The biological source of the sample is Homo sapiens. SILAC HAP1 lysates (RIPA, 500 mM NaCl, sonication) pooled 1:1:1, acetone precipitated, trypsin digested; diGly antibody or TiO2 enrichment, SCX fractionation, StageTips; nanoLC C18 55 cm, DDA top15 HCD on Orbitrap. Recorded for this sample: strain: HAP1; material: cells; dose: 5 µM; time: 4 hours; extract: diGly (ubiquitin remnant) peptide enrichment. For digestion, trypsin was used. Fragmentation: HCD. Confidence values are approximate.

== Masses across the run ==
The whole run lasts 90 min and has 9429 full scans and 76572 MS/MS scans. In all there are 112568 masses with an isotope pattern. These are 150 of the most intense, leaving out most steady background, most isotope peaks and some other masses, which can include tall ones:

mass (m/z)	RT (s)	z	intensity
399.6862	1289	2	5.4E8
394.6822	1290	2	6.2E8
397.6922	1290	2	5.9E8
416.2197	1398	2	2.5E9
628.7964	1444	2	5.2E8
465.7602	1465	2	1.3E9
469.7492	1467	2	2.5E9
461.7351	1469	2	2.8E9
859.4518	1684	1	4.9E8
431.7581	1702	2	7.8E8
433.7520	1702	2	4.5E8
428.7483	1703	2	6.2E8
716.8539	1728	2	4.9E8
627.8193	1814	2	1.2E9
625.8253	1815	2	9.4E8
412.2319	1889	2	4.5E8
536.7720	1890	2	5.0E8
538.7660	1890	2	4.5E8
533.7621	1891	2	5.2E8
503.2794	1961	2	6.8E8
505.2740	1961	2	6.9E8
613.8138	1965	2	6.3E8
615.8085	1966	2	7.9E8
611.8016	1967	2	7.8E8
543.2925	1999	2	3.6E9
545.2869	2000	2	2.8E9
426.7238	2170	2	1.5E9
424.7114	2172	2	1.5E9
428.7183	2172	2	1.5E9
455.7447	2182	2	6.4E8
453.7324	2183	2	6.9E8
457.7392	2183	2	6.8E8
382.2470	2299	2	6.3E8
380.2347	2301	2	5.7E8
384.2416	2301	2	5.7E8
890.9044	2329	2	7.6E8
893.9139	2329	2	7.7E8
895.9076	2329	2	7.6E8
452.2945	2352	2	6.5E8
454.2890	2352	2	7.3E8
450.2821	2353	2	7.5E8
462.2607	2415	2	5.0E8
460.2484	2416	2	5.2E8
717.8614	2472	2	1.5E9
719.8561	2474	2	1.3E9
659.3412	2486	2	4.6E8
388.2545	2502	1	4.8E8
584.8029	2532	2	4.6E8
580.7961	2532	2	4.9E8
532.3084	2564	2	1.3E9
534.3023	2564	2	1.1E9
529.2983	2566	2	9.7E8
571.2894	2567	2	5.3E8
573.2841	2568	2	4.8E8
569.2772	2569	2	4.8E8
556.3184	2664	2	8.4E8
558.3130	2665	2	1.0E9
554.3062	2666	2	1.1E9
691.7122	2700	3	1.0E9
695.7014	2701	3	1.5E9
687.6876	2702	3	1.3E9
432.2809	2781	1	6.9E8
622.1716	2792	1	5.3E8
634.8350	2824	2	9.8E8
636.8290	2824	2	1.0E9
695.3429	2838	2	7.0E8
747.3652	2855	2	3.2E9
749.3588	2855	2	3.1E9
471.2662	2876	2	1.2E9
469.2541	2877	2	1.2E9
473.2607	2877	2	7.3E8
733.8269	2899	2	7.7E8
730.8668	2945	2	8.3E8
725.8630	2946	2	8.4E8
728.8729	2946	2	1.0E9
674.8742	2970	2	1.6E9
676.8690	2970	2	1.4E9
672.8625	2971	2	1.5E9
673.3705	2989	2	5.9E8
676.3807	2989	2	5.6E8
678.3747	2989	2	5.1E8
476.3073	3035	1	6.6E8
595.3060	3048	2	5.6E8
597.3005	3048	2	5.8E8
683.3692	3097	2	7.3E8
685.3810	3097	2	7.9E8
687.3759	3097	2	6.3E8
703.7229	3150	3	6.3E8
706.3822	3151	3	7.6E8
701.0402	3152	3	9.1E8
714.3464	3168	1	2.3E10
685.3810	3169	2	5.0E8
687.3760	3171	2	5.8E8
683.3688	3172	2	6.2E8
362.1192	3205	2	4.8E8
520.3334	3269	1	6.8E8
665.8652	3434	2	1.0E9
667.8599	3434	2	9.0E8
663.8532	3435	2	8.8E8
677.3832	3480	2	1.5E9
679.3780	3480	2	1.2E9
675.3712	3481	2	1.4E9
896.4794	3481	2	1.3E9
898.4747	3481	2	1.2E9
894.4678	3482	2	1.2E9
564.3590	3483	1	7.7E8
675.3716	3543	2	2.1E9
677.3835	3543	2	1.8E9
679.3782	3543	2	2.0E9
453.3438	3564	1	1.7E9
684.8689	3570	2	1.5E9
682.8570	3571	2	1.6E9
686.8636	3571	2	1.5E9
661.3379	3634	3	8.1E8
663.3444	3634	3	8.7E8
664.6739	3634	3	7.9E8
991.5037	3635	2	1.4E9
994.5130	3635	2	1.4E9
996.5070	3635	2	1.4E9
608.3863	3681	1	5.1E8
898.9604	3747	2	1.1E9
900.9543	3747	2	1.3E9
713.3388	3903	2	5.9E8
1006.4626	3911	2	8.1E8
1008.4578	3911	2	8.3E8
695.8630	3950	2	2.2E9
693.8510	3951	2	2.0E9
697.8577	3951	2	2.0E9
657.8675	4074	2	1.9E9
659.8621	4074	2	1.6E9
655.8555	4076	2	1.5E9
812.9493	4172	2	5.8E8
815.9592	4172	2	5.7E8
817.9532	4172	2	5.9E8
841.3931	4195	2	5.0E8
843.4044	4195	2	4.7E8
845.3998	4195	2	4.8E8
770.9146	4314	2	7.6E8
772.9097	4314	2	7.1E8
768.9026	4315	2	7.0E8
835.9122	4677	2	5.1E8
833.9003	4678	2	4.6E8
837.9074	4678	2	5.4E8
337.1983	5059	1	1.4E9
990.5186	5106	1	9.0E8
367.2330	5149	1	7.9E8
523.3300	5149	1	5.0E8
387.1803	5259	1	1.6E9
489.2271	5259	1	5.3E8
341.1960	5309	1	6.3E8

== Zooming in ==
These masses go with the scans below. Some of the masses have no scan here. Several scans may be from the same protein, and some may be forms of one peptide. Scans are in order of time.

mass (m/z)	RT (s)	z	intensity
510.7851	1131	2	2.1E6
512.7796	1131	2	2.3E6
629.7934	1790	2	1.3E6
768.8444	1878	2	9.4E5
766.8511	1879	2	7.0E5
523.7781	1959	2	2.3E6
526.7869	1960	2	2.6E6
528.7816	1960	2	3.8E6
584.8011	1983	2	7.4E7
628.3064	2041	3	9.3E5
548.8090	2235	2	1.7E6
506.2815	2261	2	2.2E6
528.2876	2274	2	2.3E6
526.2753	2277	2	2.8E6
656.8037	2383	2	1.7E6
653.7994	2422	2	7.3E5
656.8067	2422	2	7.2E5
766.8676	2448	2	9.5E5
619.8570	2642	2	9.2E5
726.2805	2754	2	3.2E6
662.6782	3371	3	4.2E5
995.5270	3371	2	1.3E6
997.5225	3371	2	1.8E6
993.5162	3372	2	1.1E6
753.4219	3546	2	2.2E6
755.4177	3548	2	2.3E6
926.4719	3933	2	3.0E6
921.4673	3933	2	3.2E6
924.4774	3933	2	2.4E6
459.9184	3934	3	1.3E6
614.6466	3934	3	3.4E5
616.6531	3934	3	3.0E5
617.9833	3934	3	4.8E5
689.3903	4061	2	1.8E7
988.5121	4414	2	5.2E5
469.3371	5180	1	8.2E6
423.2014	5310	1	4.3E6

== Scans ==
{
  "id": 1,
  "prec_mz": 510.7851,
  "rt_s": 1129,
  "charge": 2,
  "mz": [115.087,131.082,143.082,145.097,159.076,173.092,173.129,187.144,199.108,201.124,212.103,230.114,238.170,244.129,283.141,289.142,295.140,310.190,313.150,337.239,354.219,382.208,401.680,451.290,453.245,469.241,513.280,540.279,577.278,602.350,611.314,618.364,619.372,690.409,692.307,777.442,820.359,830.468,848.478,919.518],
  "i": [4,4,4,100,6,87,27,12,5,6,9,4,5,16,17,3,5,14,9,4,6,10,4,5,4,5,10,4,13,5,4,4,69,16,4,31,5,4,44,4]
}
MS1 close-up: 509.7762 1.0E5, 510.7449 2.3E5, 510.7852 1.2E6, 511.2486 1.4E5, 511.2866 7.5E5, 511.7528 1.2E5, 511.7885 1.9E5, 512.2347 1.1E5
Candidates, best first: {"TAASAPANVSK(+4.03)": 0.99}
From: RalBP1-associated Eps domain-containing protein 1 (REPS1, Q96D71)
Identified fragments: 145.097 a2, 173.092 b2, 619.372 y6, 848.478 y9, 777.442 y8, 283.141 int(PAN), 690.409 y7, 244.129 b3, 310.190 y6++, 382.208 int(PANV), 313.150 b4-H2O, 212.103 int(AAS-H2O), 159.076 int(AS), 238.170 y2, 602.350 y6-NH3, 469.241 int(PANVS), 830.468 y9-H2O, 919.518 y10, 131.082 int(AS-CO), 143.082 int(AA), 337.239 y3, 230.114 int(AAS), 115.087 int(AA-CO)

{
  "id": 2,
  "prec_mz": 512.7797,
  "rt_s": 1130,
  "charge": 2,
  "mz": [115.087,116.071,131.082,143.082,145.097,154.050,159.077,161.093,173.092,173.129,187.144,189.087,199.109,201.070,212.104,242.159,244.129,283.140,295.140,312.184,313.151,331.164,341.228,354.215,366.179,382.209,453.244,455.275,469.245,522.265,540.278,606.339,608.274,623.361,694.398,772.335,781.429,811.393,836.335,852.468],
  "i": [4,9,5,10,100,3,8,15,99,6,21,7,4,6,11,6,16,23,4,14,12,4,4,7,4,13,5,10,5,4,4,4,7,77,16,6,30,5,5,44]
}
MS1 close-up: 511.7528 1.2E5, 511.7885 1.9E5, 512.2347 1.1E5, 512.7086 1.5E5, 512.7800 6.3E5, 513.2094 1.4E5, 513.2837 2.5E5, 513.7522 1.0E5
Relative to scan 1, this peptide measures about 3.99 Da heavier. Recurring here: scan 1's b2 and b3. Shifted by that mass, divided by the ion's charge: scan 1's y2 to 242.159, y3 to 341.228, y6 to 623.361, y6++ to 312.184, y7 to 694.398.
Candidates, best first: {"TAASAPANVSK(+8.01)": 0.99}
From: RalBP1-associated Eps domain-containing protein 1 (REPS1, Q96D71)
Identified fragments: 145.097 a2, 173.092 b2, 623.361 y6, 852.468 y9, 781.429 y8, 283.140 int(PAN), 694.398 y7, 244.129 b3, 312.184 y6++, 382.209 int(PANV), 313.151 b4-H2O, 455.275 y4, 143.082 int(AA), 159.077 int(AS), 242.159 y2, 131.082 int(AS-CO), 469.245 int(PANVS), 606.339 y6-NH3, 341.228 y3, 331.164 b4, 115.087 int(AA-CO)

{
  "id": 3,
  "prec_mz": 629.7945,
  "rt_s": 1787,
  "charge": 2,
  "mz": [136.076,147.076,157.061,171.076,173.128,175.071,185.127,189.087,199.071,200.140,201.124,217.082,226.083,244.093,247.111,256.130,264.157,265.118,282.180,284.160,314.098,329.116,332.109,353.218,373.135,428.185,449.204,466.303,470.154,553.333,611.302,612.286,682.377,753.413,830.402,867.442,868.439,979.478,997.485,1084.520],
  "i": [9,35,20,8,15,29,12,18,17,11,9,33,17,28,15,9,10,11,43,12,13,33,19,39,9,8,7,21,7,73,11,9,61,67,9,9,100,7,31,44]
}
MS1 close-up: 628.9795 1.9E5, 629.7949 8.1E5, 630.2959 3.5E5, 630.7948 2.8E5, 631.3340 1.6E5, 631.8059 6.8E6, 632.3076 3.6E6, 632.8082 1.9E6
Candidates, best first: {"SSSEDAESLAPR(+10.01)": 0.99}
From: La-related protein 7 (LARP7, Q4G0J3)
Identified fragments: 868.439 y8, 553.333 y5, 753.413 y7, 682.377 y6, 1084.520 y10, 282.180 y2, 353.218 y3, 147.076 a2, 217.082 int(SE), 997.485 y9, 175.071 b2, 244.093 b3-H2O, 466.303 y4, 157.061 b2-H2O, 332.109 int(SED), 189.087 int(SE-CO), 199.071 int(SE-H2O), 173.128 int(SL-CO), 314.098 int(SED-H2O), 185.127 y1, 373.135 b4-H2O, 201.124 int(SL), 979.478 y9-H2O

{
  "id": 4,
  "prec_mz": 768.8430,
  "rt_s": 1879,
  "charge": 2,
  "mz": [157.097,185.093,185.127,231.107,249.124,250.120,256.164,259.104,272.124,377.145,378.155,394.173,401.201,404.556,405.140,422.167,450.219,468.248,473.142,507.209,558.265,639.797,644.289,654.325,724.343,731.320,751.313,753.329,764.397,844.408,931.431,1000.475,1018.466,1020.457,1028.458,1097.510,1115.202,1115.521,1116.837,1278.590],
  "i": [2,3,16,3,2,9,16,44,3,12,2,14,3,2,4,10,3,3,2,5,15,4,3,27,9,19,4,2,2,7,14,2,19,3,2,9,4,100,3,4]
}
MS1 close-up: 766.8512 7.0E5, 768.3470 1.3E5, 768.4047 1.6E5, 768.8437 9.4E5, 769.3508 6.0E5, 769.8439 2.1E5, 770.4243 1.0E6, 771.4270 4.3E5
Candidates, best first: {"SGNYPSSLSNETDR(+10.01)": 0.99}
From: LanC-like protein 2 (LANCL2, Q9NS86)
Identified fragments: 1115.521 y10, 259.104 b3, 1018.466 y9, 731.320 y6, 185.127 y1, 558.265 y10++, 394.173 a4, 931.431 y8, 422.167 b4, 1097.510 y10-H2O, 844.408 y7, 1278.590 y11, 639.797 y11++, 405.140 b4-NH3, 231.107 a3, 401.201 y3, 644.289 y5, 185.093 int(PS), 272.124 int(PSS), 157.097 int(PS-CO)

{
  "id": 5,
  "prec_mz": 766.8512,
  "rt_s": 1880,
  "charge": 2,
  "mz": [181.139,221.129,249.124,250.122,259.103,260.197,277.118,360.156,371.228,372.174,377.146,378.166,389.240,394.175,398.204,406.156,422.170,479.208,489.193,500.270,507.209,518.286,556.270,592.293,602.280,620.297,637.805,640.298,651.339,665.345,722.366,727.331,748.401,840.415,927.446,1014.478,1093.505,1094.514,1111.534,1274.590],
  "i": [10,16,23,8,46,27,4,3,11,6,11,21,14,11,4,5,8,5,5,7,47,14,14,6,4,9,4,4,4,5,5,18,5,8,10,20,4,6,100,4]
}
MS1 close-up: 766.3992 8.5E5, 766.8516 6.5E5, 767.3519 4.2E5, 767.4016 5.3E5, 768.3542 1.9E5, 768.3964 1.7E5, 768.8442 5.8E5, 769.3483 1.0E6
Relative to scan 4, the neutral mass is about 3.98 Da lighter. Shared peaks include scan 4's b3 and b4. Moved by the same mass: scan 4's y1 to 181.139, y5 to 640.298, y6 to 727.331, y7 to 840.415, y8 to 927.446.
Candidates, best first: {"SGNYPSSLSNETDR(+6.02)": 0.99}
From: LanC-like protein 2 (LANCL2, Q9NS86)
Identified fragments: 1111.534 y10, 259.103 b3, 1014.478 y9, 727.331 y6, 556.270 y10++, 394.175 a4, 181.139 y1, 927.446 y8, 422.170 b4, 840.415 y7, 1094.514 y10-NH3, 1274.590 y11, 640.298 y5, 637.805 y11++

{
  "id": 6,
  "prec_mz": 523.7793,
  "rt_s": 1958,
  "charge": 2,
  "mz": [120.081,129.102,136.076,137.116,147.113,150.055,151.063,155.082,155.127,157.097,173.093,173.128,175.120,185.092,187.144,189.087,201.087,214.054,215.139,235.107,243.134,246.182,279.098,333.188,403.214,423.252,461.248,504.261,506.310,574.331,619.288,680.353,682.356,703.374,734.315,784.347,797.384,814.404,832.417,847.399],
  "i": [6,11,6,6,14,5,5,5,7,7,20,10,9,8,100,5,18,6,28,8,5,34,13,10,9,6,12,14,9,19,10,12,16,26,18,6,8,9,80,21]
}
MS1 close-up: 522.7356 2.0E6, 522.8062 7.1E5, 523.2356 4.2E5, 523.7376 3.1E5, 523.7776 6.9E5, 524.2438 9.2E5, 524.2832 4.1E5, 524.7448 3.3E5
Candidates, best first: {"TLEELQSAR": 0.99}
From: Dynamin-binding protein (DNMBP, Q6XZF7)
Identified fragments: 187.144 a2, 832.417 y7, 215.139 b2, 703.374 y6, 574.331 y5, 461.248 y4, 333.188 y3, 814.404 y7-H2O, 175.120 y1, 243.134 int(LE)

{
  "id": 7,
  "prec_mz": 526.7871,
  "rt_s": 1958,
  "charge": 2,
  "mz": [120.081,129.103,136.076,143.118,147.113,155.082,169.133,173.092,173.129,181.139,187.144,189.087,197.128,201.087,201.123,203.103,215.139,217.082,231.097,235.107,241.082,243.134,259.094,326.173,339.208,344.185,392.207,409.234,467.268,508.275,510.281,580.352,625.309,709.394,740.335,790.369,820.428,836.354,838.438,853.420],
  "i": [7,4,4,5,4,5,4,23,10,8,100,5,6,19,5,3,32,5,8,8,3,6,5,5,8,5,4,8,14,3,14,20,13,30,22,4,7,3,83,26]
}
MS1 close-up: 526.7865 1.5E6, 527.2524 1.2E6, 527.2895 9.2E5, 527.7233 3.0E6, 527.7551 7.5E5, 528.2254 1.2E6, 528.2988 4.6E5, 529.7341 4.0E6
Against scan 6, this peptide measures about 6.02 Da heavier. Recurring here: that scan's b2. Shifted by that mass: scan 6's y1 to 181.139, y3 to 339.208, y4 to 467.268, y5 to 580.352, y6 to 709.394.
Candidates, best first: {"TLEELQSAR(+6.02)": 0.99}
From: Dynamin-binding protein (DNMBP, Q6XZF7)
Identified fragments: 187.144 a2, 838.438 y7, 215.139 b2, 709.394 y6, 580.352 y5, 467.268 y4, 339.208 y3, 181.139 y1, 231.097 int(EE-CO), 820.428 y7-H2O, 197.128 b2-H2O, 243.134 int(LE), 326.173 b3-H2O, 344.185 b3, 259.094 int(EE), 241.082 int(EE-H2O)

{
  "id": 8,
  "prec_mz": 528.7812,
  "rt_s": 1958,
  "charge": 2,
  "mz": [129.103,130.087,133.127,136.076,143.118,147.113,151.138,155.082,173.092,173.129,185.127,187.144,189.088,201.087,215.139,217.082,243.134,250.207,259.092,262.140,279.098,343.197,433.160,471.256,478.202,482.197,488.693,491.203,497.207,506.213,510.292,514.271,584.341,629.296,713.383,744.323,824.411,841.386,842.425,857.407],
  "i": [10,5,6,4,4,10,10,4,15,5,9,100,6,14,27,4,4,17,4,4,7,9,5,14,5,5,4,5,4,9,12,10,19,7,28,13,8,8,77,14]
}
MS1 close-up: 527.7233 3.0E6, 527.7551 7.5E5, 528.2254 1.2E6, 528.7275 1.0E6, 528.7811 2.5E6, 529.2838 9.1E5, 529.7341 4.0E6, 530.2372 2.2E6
Compared with scan 6, this peptide measures about 10.00 Da heavier. The peaks in common include that scan's b2. Shifted by that mass: scan 6's y1 to 185.127, y3 to 343.197, y4 to 471.256, y5 to 584.341, y6 to 713.383.
Candidates, best first: {"TLEELQSAR(+10.01)": 0.99}
From: Dynamin-binding protein (DNMBP, Q6XZF7)
Identified fragments: 187.144 a2, 842.425 y7, 713.383 y6, 215.139 b2, 584.341 y5, 471.256 y4, 185.127 y1, 343.197 y3, 824.411 y7-H2O, 259.092 int(EE), 243.134 int(LE)

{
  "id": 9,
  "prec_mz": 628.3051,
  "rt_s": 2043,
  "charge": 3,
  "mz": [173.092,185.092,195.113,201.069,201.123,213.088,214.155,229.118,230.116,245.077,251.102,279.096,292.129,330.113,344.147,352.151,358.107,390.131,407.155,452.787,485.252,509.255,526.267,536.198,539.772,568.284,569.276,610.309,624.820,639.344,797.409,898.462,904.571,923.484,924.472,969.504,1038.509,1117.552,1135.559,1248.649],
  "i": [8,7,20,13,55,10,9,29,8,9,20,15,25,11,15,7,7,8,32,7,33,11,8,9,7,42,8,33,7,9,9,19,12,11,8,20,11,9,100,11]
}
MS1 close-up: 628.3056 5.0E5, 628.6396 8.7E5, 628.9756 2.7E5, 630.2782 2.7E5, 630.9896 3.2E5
Candidates, best first: {"VEDYQLPDAK(+114.04)TSSSTK": 0.99}
From: Protein mono-ADP-ribosyltransferase PARP4 (PARP4, Q9UKK3)
Identified fragments: 1135.559 y10, 201.123 a2, 568.284 y10++, 610.309 y6, 407.155 int(DYQ), 229.118 b2, 292.129 int(YQ), 251.102 int(DY-CO), 344.147 b3, 279.096 int(DY), 1038.509 y9, 1248.649 y11, 923.484 y8, 509.255 y5, 213.088 int(PD), 245.077 int(ED), 536.198 int(EDYQ), 1117.552 y10-H2O, 526.267 int(PDAK(+114.04)), 185.092 int(PD-CO), 624.820 y11++

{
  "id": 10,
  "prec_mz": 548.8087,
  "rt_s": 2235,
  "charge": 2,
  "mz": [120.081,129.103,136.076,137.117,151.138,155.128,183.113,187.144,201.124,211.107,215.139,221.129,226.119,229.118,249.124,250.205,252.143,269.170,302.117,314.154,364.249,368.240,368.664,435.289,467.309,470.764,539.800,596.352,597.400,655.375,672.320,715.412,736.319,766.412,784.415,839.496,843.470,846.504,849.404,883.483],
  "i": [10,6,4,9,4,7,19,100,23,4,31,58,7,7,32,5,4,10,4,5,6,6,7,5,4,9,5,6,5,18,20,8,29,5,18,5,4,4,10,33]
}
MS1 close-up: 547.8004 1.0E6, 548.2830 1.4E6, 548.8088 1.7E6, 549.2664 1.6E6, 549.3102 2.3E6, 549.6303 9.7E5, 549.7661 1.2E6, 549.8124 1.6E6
Candidates, best first: {"GVPQQIEVAR": 0.35, "QENGASVILR(+10.01)": 0.35}
Identified fragments for the leading candidate: 470.764 y8++, 715.412 y6, 129.103 a2, 539.800 p-H2O++, 843.470 y7

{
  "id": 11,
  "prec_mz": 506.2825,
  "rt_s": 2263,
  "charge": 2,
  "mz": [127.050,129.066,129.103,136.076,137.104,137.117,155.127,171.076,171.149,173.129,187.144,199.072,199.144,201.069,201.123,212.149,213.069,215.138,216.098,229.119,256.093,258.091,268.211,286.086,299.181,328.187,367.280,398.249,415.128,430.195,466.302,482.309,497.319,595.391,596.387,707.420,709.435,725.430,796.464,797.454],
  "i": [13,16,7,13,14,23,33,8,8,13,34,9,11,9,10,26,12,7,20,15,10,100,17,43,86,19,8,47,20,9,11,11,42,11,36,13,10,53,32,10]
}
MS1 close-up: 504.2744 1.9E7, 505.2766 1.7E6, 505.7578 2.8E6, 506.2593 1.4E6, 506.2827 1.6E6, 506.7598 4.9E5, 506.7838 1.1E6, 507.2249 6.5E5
Candidates, best first: {"TNSNLDVLK(+8.01)": 0.99}
From: Spindle and centriole-associated protein 1 (SPICE1, Q8N0Z3)
Identified fragments: 155.127 y1, 796.464 y7, 137.117 y1-H2O, 216.098 b2, 268.211 y2, 482.309 y4, 595.391 y5, 709.435 y6, 199.072 b2-NH3, 367.280 y3

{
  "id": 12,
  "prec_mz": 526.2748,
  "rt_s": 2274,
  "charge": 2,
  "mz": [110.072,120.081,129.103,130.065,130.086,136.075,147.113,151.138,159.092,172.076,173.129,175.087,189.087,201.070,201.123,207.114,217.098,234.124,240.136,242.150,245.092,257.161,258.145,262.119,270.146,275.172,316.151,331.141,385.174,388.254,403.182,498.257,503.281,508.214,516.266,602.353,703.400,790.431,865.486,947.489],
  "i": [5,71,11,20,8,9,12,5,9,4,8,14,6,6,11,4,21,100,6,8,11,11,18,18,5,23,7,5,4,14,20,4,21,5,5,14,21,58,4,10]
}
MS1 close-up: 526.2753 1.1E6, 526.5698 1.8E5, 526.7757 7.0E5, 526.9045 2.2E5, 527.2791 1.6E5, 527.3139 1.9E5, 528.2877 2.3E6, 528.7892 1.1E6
Candidates, best first: {"NFSTVDIQK": 0.99}
From: DNA mismatch repair protein Msh2 (MSH2, P43246)
Identified fragments: 234.124 a2, 120.081 F immonium, 790.431 y7, 275.172 y2, 703.400 y6, 503.281 y4, 403.182 int(STVD), 262.119 b2, 258.145 y2-NH3, 388.254 y3, 602.353 y5, 147.113 y1, 129.103 y1-H2O, 257.161 y2-H2O, 245.092 b2-NH3, 201.123 int(TV), 130.086 y1-NH3, 173.129 int(TV-CO), 242.150 int(IQ), 316.151 int(TVD), 189.087 int(ST), 331.141 b3-H2O

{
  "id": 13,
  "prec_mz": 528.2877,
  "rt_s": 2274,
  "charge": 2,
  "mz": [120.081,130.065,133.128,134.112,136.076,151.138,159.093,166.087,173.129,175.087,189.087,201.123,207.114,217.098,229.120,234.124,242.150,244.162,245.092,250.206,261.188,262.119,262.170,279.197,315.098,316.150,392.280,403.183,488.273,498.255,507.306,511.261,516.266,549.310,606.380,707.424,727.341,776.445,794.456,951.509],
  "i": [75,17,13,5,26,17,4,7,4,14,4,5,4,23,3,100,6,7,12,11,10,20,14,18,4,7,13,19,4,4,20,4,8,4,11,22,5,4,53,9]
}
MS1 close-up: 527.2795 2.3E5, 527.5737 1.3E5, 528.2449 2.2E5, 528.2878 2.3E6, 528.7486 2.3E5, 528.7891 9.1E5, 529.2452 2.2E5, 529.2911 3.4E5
Relative to scan 12, this peptide measures about 4.03 Da heavier. Shared peaks include scan 12's b2. Shifted by that mass: that scan's y1 to 151.138, y2 to 279.197, y3 to 392.280, y4 to 507.306, y5 to 606.380.
Candidates, best first: {"NFSTVDIQK(+4.03)": 0.99}
From: DNA mismatch repair protein Msh2 (MSH2, P43246)
Identified fragments: 234.124 a2, 120.081 F immonium, 794.456 y7, 707.424 y6, 262.119 b2, 507.306 y4, 403.183 int(STVD), 279.197 y2, 151.138 y1, 262.170 y2-NH3, 392.280 y3, 133.128 y1-H2O, 245.092 b2-NH3, 606.380 y5, 261.188 y2-H2O, 316.150 int(TVD), 242.150 int(IQ), 134.112 y1-NH3, 201.123 int(TV), 189.087 int(ST), 173.129 int(TV-CO), 776.445 y7-H2O, 229.120 int(DI)

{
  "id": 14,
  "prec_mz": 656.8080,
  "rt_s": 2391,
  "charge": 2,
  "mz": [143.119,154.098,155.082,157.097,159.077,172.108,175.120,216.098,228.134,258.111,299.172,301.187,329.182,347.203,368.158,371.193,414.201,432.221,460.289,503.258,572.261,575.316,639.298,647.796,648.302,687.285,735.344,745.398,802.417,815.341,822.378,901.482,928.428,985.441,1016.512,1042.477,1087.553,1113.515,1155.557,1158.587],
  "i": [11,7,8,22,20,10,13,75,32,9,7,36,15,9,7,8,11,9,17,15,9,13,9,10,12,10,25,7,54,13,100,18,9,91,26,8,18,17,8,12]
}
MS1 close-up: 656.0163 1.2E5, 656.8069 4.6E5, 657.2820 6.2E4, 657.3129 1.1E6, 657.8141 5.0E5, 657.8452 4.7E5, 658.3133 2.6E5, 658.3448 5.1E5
Candidates, best first: {"QAANLQDC[+125.0477]YR[+6.0201]": 0.90}
From: DNA mismatch repair protein Msh2 (MSH2, P43246)
Identified fragments: 1113.515 y8, 815.341 y5, 648.302 p-NH3++, 687.285 y4, 172.108 a2, 647.796 p-H2O++, 572.261 y3, 928.428 y6, 1042.477 y7, 368.158 b4-NH3

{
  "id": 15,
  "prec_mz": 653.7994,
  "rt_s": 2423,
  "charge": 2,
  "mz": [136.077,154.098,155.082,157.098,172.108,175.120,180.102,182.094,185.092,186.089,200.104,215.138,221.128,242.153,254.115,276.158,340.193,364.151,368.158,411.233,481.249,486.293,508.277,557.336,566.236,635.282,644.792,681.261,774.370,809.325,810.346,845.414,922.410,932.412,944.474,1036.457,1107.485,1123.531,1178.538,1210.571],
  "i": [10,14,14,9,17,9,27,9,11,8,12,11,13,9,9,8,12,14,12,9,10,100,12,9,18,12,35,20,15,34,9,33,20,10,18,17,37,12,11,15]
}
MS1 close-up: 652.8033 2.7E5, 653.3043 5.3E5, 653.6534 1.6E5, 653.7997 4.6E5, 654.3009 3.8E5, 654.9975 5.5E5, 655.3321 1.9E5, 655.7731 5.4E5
Against scan 14, the neutral mass is about 6.02 Da lighter. Moved by the same mass: scan 14's y3 to 566.236, y4 to 681.261, y5 to 809.325, y6 to 922.410, y7 to 1036.457.
Candidates, best first: {"QAANLQDC[+125.0477]YR": 0.90}
From: DNA mismatch repair protein Msh2 (MSH2, P43246)
Identified fragments: 1107.485 y8, 644.792 p-H2O++, 809.325 y5, 922.410 y6, 681.261 y4, 566.236 y3, 1036.457 y7, 172.108 a2, 200.104 b2, 368.158 b4-NH3, 1178.538 y9, 481.249 b5-NH3, 136.077 Y immonium, 182.094 b2-H2O, 175.120 y1, 254.115 b3-NH3, 186.089 int(AN)

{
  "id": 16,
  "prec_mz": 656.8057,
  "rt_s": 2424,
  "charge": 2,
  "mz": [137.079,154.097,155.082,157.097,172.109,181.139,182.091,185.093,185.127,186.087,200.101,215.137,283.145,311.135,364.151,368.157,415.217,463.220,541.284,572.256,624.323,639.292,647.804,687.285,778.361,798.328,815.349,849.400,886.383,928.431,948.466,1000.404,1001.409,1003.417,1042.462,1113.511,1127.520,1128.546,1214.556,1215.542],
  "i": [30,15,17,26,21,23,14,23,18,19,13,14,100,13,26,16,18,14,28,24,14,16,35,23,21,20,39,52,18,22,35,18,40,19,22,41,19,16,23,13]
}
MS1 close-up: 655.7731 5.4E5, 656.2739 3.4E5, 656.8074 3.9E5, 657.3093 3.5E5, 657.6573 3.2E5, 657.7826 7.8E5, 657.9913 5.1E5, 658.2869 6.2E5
The same precursor as scan 14. Recurring here: that scan's y3, y4, y5, y6, y7 and y8.
Candidates, best first: {"QAANLQDC[+125.0477]YR[+6.0201]": 0.90}
From: DNA mismatch repair protein Msh2 (MSH2, P43246)
Identified fragments: 1113.511 y8, 815.349 y5, 647.804 p-H2O++, 572.256 y3, 181.139 y1, 687.285 y4, 928.431 y6, 1042.462 y7, 172.109 a2, 798.328 y5-NH3, 368.157 b4-NH3, 182.091 b2-H2O, 200.101 b2

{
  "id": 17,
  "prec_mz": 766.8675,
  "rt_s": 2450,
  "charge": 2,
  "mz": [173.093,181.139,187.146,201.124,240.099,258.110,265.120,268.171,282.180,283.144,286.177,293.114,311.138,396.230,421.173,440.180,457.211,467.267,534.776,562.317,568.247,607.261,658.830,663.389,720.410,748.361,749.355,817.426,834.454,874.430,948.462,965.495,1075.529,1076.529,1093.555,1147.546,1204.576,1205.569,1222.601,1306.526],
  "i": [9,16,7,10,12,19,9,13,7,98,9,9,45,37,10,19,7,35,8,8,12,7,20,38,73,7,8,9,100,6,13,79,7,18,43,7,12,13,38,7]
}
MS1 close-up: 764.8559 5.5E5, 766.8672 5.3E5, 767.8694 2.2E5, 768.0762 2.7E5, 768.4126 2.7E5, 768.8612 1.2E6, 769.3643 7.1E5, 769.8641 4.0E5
Candidates, best first: {"FYEQMNGPVAGASR(+6.02)": 0.99}
From: Elongation factor 1-delta (EEF1D, P29692)
Identified fragments: 834.454 y9, 283.144 a2, 965.495 y10, 720.410 y8, 311.138 b2, 1093.555 y11, 663.389 y7, 1222.601 y12, 396.230 y4, 467.267 y5, 440.180 b3, 258.110 int(EQ), 1076.529 y11-NH3, 181.139 y1, 268.171 y2, 1205.569 y12-NH3, 948.462 y10-NH3, 240.099 int(EQ-H2O), 1204.576 y12-H2O, 421.173 int(YEQ), 265.120 int(YE-CO), 293.114 int(YE), 817.426 y9-NH3

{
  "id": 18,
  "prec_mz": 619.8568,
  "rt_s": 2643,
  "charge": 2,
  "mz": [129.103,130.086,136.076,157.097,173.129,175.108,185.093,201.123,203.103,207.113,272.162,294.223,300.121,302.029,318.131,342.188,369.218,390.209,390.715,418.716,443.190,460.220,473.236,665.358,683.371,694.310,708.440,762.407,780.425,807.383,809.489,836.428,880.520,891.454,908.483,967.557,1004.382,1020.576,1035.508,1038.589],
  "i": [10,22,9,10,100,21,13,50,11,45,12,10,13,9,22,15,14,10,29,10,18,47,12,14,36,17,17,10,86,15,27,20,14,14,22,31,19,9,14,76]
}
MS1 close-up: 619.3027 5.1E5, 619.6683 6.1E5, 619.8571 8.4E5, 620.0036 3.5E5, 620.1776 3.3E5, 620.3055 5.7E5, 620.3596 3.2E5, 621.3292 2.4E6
Candidates, best first: {"TVASATTAIEIR(+6.02)": 0.99}
From: RalBP1-associated Eps domain-containing protein 1 (REPS1, Q96D71)
Identified fragments: 173.129 a2, 1038.589 y10, 201.123 b2, 967.557 y9, 809.489 y7, 708.440 y6, 880.520 y8, 272.162 b3, 294.223 y2, 1020.576 y10-H2O

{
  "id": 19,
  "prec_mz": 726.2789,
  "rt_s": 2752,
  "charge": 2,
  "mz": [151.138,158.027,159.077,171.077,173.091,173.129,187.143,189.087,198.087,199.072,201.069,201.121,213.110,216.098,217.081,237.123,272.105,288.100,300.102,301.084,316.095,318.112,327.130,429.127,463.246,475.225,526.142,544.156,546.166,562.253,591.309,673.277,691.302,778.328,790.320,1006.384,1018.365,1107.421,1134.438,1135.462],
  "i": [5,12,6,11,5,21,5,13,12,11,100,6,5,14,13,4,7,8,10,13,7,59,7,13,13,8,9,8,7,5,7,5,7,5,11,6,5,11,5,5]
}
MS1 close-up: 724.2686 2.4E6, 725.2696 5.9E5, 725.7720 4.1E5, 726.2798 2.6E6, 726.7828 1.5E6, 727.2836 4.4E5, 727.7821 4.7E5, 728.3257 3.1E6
Candidates, best first: unidentified

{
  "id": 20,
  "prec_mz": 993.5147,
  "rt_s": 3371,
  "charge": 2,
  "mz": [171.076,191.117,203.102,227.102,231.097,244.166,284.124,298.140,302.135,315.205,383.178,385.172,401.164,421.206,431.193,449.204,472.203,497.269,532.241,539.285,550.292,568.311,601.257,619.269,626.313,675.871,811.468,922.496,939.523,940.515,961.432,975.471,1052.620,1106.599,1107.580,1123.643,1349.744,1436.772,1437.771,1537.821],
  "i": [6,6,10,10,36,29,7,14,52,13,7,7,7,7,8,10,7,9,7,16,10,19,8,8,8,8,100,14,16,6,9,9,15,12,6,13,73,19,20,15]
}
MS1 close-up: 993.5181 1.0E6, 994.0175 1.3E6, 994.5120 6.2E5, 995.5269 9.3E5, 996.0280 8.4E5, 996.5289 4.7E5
Candidates, best first: {"TEAFTSPEALQPGGTALAPK": 0.99}
From: Retinoic acid-induced protein 1 (RAI1, Q7Z5J4)
Identified fragments: 811.468 y9, 1349.744 y14, 302.135 b3, 231.097 b2, 244.166 y2, 1437.771 y15 13C, 1436.772 y15, 939.523 y10, 539.285 int(PEALQ), 1537.821 y16, 1052.620 y11, 922.496 y10-NH3, 298.140 int(PEA), 1123.643 y12, 315.205 y3, 449.204 b4, 203.102 a2, 227.102 int(PE), 497.269 int(PGGTAL), 619.269 b6-H2O, 431.193 b4-H2O, 385.172 int(SPEA), 421.206 a4, 284.124 b3-H2O, 532.241 b5-H2O

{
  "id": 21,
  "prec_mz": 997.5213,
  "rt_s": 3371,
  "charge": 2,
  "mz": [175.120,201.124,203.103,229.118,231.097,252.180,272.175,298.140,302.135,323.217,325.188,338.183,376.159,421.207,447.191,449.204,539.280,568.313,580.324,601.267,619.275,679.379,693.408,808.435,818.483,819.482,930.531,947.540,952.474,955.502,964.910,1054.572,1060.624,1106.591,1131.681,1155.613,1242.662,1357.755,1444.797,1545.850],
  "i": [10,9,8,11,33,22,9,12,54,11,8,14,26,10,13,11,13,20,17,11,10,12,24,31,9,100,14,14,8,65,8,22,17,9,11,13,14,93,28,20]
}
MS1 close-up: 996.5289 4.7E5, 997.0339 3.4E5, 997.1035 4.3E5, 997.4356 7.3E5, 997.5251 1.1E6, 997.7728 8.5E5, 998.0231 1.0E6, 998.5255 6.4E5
Compared with scan 20, the neutral mass is about 8.01 Da heavier. Shared peaks include scan 20's b2, b3 and b4. Shifted by that mass: scan 20's y2 to 252.180, y3 to 323.217, y9 to 819.482, y10 to 947.540, y11 to 1060.624.
Candidates, best first: {"TEAFTSPEALQPGGTALAPK(+8.01)": 0.99}
From: Retinoic acid-induced protein 1 (RAI1, Q7Z5J4)
Identified fragments: 819.482 y9, 1357.755 y14, 302.135 b3, 231.097 b2, 1444.797 y15, 252.180 y2, 1545.850 y16, 1060.624 y11, 947.540 y10, 539.280 int(PEALQ), 298.140 int(PEA), 679.379 y14++, 323.217 y3, 449.204 b4, 421.207 a4, 619.275 b6-H2O, 203.103 a2

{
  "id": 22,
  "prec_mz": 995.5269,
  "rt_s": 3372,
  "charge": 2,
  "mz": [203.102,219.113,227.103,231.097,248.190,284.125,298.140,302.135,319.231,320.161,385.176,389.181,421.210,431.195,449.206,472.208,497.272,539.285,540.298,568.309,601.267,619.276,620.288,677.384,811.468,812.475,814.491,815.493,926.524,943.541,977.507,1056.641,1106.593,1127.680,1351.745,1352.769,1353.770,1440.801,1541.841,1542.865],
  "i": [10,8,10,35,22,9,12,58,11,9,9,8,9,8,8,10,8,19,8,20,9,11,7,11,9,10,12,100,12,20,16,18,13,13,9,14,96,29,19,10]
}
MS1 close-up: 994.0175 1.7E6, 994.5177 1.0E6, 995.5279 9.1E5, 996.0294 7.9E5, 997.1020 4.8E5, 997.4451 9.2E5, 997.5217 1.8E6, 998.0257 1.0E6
Against scan 20, the neutral mass is about 4.02 Da heavier. Shared peaks include that scan's b2, b3 and b4. Shifted by that mass: scan 20's y2 to 248.190, y3 to 319.231, y9 to 815.493, y10 to 943.541, y11 to 1056.641.
Candidates, best first: {"TEAFTSPEALQPGGTALAPK(+4.03)": 0.99}
From: Retinoic acid-induced protein 1 (RAI1, Q7Z5J4)
Identified fragments: 815.493 y9, 1353.770 y14, 302.135 b3, 231.097 b2, 1440.801 y15, 248.190 y2, 943.541 y10, 539.285 int(PEALQ), 1541.841 y16, 1056.641 y11, 1127.680 y12, 298.140 int(PEA), 926.524 y10-NH3, 619.276 b6-H2O, 319.231 y3, 677.384 y14++, 227.103 int(PE), 203.102 a2, 284.125 b3-H2O, 421.210 a4, 320.161 int(AFT), 449.206 b4, 497.272 int(PGGTAL), 219.113 int(AF), 431.195 b4-H2O

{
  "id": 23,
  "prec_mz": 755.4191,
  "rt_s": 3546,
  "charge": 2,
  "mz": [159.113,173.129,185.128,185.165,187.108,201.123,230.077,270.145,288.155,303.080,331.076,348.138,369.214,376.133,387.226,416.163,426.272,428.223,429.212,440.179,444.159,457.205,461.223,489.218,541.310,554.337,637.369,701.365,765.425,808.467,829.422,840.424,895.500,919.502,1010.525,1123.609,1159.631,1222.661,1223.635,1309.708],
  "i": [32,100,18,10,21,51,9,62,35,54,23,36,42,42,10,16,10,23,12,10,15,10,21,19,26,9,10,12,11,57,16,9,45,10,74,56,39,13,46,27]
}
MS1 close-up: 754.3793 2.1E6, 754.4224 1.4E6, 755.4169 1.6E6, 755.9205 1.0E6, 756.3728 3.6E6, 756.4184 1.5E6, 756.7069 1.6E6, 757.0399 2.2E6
Candidates, best first: {"SISVIDSPGILSGEK(+8.01)": 0.99}
From: EH domain-containing protein 4 (EHD4, Q9H223)
Identified fragments: 173.129 a2, 1010.525 y10, 270.145 b3-H2O, 808.467 y8, 1123.609 y11, 201.123 b2, 895.500 y9, 369.214 b4-H2O, 288.155 b3, 159.113 int(SV-CO), 1309.708 y13, 541.310 y5, 428.223 y4, 187.108 int(SV), 387.226 b4, 637.369 y6-NH3

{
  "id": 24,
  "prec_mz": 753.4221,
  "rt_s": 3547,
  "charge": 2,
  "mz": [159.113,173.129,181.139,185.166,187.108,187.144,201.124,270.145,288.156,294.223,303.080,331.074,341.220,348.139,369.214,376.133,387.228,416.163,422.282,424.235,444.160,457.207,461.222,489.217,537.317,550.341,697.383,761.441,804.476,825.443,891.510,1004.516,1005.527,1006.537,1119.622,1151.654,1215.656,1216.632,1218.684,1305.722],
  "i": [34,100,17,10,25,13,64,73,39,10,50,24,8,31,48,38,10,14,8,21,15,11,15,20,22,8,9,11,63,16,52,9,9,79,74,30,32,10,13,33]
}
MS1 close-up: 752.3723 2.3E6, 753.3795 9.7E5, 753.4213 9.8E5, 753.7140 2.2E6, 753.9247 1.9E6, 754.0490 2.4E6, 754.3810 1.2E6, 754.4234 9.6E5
Relative to scan 23, this peptide measures about 3.99 Da lighter. The peaks in common include scan 23's b2, b3 and b4. Shifted by that mass: that scan's y4 to 424.235, y5 to 537.317, y8 to 804.476, y9 to 891.510, y10 to 1006.537.
Candidates, best first: {"SISVIDSPGILSGEK(+4.03)": 0.99}
From: EH domain-containing protein 4 (EHD4, Q9H223)
Identified fragments: 173.129 a2, 1006.537 y10, 1119.622 y11, 270.145 b3-H2O, 201.124 b2, 804.476 y8, 891.510 y9, 369.214 b4-H2O, 288.156 b3, 159.113 int(SV-CO), 1305.722 y13, 187.108 int(SV), 537.317 y5, 424.235 y4, 1218.684 y12, 387.228 b4

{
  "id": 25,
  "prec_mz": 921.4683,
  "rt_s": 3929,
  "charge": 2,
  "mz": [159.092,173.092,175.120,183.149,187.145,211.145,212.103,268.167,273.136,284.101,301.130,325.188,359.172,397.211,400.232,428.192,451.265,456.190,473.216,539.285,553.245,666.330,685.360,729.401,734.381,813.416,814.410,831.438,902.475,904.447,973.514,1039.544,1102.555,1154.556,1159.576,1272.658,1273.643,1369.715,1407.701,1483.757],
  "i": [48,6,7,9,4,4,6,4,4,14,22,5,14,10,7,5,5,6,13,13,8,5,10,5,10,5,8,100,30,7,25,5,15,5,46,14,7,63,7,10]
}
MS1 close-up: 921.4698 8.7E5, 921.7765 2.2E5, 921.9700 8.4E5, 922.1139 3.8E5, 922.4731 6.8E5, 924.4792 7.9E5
Candidates, best first: {"TAWNPLGEAAPPGELYR": 0.99}
From: HIRA-interacting protein 3 (HIRIP3, Q9BW71)
Identified fragments: 831.438 y7, 1369.715 y13, 159.092 W immonium, 1159.576 y11, 902.475 y8, 973.514 y9, 301.130 int(WN), 1102.555 y10, 359.172 b3, 1272.658 y12, 539.285 int(PLGEAA), 473.216 b4, 685.360 y13++, 397.211 int(PLGE), 1483.757 y14, 734.381 y6, 183.149 int(PL-CO), 814.410 y7-NH3, 553.245 b5-NH3, 175.120 y1, 456.190 b4-NH3, 212.103 int(NP), 173.092 b2, 325.188 int(NPL), 451.265 y3, 666.330 b6-NH3, 211.145 int(PL), 273.136 int(WN-CO), 268.167 int(PLG)

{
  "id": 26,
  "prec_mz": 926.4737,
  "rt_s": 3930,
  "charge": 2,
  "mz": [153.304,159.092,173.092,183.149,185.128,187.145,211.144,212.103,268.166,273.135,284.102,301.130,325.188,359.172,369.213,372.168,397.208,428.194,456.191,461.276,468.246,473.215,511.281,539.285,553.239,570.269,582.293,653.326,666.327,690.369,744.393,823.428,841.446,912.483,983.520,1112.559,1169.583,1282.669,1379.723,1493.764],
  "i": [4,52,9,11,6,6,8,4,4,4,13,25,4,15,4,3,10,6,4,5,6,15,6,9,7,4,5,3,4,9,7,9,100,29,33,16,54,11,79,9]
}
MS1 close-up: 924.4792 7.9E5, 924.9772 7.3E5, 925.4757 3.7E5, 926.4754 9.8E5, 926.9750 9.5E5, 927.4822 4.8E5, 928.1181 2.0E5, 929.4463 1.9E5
Against scan 25, the neutral mass is about 10.01 Da heavier. Recurring here: that scan's b2, b3 and b4. Moved by the same mass: scan 25's y1 to 185.128, y3 to 461.276, y6 to 744.393, y7 to 841.446, y8 to 912.483.
Candidates, best first: {"TAWNPLGEAAPPGELYR(+10.01)": 0.99}
From: HIRA-interacting protein 3 (HIRIP3, Q9BW71)
Identified fragments: 841.446 y7, 1379.723 y13, 1169.583 y11, 159.092 W immonium, 983.520 y9, 912.483 y8, 301.130 int(WN), 1112.559 y10, 473.215 b4, 359.172 b3, 1282.669 y12, 183.149 int(PL-CO), 397.208 int(PLGE), 539.285 int(PLGEAA), 823.428 y7-H2O, 1493.764 y14, 173.092 b2, 690.369 y13++, 211.144 int(PL), 744.393 y6, 553.239 b5-NH3, 468.246 int(PLGEA), 185.128 y1, 461.276 y3, 325.188 int(NPL), 273.135 int(WN-CO), 456.191 b4-NH3, 666.327 b6-NH3, 212.103 int(NP), 268.166 int(PLG), 570.269 b5, 372.168 int(AWN)

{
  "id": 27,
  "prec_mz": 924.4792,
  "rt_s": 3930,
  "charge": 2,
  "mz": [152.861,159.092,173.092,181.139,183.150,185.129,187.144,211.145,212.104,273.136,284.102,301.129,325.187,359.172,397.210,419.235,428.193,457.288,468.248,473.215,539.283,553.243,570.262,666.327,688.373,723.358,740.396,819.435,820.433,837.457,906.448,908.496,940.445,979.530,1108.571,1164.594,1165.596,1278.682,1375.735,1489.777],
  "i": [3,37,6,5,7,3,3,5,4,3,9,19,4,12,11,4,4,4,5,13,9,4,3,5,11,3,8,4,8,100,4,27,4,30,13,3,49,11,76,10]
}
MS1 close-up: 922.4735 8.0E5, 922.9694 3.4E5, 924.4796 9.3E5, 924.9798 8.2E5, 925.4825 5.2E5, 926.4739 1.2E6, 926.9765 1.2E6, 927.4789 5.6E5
Against scan 25, the neutral mass is about 6.02 Da heavier. Recurring here: that scan's b2, b3 and b4. Shifted by that mass: scan 25's y1 to 181.139, y3 to 457.288, y6 to 740.396, y7 to 837.457, y8 to 908.496.
Candidates, best first: {"TAWNPLGEAAPPGELYR(+6.02)": 0.99}
From: HIRA-interacting protein 3 (HIRIP3, Q9BW71)
Identified fragments: 837.457 y7, 1375.735 y13, 1165.596 y11, 159.092 W immonium, 979.530 y9, 908.496 y8, 301.129 int(WN), 473.215 b4, 1108.571 y10, 359.172 b3, 688.373 y13++, 397.210 int(PLGE), 1278.682 y12, 1489.777 y14, 539.283 int(PLGEAA), 740.396 y6, 820.433 y7-NH3, 183.150 int(PL-CO), 173.092 b2, 181.139 y1, 666.327 b6-NH3, 211.145 int(PL), 468.248 int(PLGEA), 819.435 y7-H2O, 457.288 y3, 212.104 int(NP), 553.243 b5-NH3, 940.445 b9, 325.187 int(NPL), 273.136 int(WN-CO), 570.262 b5

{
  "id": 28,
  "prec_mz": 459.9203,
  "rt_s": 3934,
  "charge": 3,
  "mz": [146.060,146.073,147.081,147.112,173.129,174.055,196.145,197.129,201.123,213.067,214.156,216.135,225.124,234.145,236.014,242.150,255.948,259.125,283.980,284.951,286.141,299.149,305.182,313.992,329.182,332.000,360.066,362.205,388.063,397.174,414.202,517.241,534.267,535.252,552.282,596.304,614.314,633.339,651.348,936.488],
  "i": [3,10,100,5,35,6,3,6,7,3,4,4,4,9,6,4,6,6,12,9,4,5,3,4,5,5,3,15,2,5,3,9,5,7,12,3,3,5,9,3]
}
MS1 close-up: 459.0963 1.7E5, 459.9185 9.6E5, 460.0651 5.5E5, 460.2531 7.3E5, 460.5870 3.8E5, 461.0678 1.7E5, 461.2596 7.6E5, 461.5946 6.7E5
Candidates, best first: {"SIQLDGLVW(+3.99)GASK": 0.90}
From: Elongation factor 1-delta (EEF1D, P29692)
Identified fragments: 173.129 a2, 362.205 y4, 552.282 y5, 234.145 y2, 651.348 y6, 201.123 b2, 535.252 y5-NH3, 147.112 y1, 534.267 y5-H2O, 633.339 y6-H2O, 329.182 b3, 286.141 int(LDG), 216.135 y2-H2O, 305.182 y3, 596.304 b6-H2O, 614.314 b6, 936.488 y9, 414.202 int(QLDG)

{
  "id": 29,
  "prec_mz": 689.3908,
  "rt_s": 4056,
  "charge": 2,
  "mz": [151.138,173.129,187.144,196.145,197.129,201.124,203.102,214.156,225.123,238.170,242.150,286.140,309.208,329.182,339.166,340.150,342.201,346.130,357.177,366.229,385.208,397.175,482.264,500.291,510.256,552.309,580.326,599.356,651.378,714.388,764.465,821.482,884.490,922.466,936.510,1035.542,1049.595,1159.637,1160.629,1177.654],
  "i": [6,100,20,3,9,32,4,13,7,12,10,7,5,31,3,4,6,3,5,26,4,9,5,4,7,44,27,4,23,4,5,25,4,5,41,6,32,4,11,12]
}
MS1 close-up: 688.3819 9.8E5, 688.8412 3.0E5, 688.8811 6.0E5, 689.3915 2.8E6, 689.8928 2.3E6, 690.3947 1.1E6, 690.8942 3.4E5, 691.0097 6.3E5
Candidates, best first: {"SIQLDGLVWGASK(+4.03)": 0.99}
From: Elongation factor 1-delta (EEF1D, P29692)
Identified fragments: 173.129 a2, 552.309 y5, 936.510 y9, 1049.595 y10, 201.124 b2, 329.182 b3, 580.326 y11-H2O++, 366.229 y4, 821.482 y8, 651.378 y6, 214.156 int(IQ-CO), 238.170 y2, 1177.654 y11, 1160.629 y11-NH3, 242.150 int(IQ), 286.140 int(LDG), 151.138 y1, 764.465 y7, 309.208 y3, 357.177 int(QLD), 385.208 int(DGLV), 1159.637 y11-H2O

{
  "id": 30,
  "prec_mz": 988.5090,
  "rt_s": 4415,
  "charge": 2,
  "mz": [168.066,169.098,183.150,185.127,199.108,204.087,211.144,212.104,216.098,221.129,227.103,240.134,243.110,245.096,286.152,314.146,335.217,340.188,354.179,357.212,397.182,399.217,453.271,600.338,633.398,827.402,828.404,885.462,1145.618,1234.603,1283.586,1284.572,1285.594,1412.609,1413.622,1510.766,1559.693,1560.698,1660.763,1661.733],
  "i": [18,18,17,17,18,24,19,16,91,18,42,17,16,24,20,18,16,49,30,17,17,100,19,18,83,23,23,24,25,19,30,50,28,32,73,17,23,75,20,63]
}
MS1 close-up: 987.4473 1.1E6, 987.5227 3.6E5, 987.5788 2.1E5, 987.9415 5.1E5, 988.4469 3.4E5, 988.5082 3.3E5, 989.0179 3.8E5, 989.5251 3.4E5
Candidates, best first: {"(-17.03)-QK(+114.04)LFQEDDEIPLYLK": 0.20, "(-17.03)-QKLFQEDDEIPLYLK(+114.04)": 0.05}
From: Cytochrome c oxidase subunit 7A2, mitochondrial (COX7A2, P14406), if the peptide is right
Identified fragments for the leading candidate: 633.398 y5, 354.179 b2, 1234.603 y10

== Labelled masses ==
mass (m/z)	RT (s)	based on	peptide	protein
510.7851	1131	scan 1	TAASAPANVSK(+4.03)	REPS1
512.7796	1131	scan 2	TAASAPANVSK(+8.01)	REPS1
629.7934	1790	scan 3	SSSEDAESLAPR(+10.01)	LARP7
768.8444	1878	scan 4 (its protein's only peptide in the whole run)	SGNYPSSLSNETDR(+10.01)	LANCL2 (rests on one peptide)
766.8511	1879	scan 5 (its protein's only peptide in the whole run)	SGNYPSSLSNETDR(+6.02)	LANCL2 (rests on one peptide)
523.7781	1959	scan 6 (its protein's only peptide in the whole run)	TLEELQSAR	DNMBP (rests on one peptide)
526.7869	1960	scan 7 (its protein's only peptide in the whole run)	TLEELQSAR(+6.02)	DNMBP (rests on one peptide)
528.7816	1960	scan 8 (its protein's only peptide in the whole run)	TLEELQSAR(+10.01)	DNMBP (rests on one peptide)
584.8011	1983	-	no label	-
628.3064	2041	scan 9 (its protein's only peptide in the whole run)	VEDYQLPDAK(+114.04)TSSSTK	PARP4 (rests on one peptide)
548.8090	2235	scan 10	GVPQQIEVAR (only a guess)	-
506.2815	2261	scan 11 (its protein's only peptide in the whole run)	TNSNLDVLK(+8.01)	SPICE1 (rests on one peptide)
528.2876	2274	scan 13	NFSTVDIQK(+4.03)	MSH2
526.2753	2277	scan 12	NFSTVDIQK	MSH2
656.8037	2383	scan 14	QAANLQDC[+125.0477]YR[+6.0201]	MSH2
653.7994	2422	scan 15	QAANLQDC[+125.0477]YR	MSH2
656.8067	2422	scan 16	QAANLQDC[+125.0477]YR[+6.0201]	MSH2
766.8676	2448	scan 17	FYEQMNGPVAGASR(+6.02)	EEF1D
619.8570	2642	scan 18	TVASATTAIEIR(+6.02)	REPS1
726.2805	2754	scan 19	no label	-
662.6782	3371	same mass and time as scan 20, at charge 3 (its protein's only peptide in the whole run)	TEAFTSPEALQPGGTALAPK	RAI1 (rests on one peptide)
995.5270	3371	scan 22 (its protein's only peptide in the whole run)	TEAFTSPEALQPGGTALAPK(+4.03)	RAI1 (rests on one peptide)
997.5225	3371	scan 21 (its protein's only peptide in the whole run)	TEAFTSPEALQPGGTALAPK(+8.01)	RAI1 (rests on one peptide)
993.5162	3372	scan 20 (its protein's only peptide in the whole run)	TEAFTSPEALQPGGTALAPK	RAI1 (rests on one peptide)
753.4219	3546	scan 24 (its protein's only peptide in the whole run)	SISVIDSPGILSGEK(+4.03)	EHD4 (rests on one peptide)
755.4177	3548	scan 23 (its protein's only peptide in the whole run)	SISVIDSPGILSGEK(+8.01)	EHD4 (rests on one peptide)
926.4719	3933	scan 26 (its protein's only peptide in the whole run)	TAWNPLGEAAPPGELYR(+10.01)	HIRIP3 (rests on one peptide)
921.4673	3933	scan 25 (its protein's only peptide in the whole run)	TAWNPLGEAAPPGELYR	HIRIP3 (rests on one peptide)
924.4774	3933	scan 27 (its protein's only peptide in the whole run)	TAWNPLGEAAPPGELYR(+6.02)	HIRIP3 (rests on one peptide)
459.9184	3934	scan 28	SIQLDGLVW(+3.99)GASK	EEF1D
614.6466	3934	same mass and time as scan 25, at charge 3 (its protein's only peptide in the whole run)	TAWNPLGEAAPPGELYR	HIRIP3 (rests on one peptide)
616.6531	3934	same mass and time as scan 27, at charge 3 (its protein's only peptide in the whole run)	TAWNPLGEAAPPGELYR(+6.02)	HIRIP3 (rests on one peptide)
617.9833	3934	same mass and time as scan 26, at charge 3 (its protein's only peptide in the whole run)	TAWNPLGEAAPPGELYR(+10.01)	HIRIP3 (rests on one peptide)
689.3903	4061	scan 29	SIQLDGLVWGASK(+4.03)	EEF1D
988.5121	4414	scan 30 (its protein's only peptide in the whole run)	(-17.03)-QK(+114.04)LFQEDDEIPLYLK (only a guess)	COX7A2, if the peptide is right (rests on one peptide)
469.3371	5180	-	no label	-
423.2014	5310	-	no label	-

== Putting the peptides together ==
- Scans 1, 2 and 18: 2 peptides of RalBP1-associated Eps domain-containing protein 1 (REPS1, Q96D71). These scans cover residues 258-269 and 681-691 of its 796 residues.
- Scans 12, 13, 14, 15 and 16: 2 peptides of DNA mismatch repair protein Msh2 (MSH2, P43246). These scans cover residues 397-406 and 538-546 of its 934 residues.
- Scans 17, 28 and 29: 2 peptides of Elongation factor 1-delta (EEF1D, P29692). These scans cover residues 25-38 and 220-232 of its 281 residues.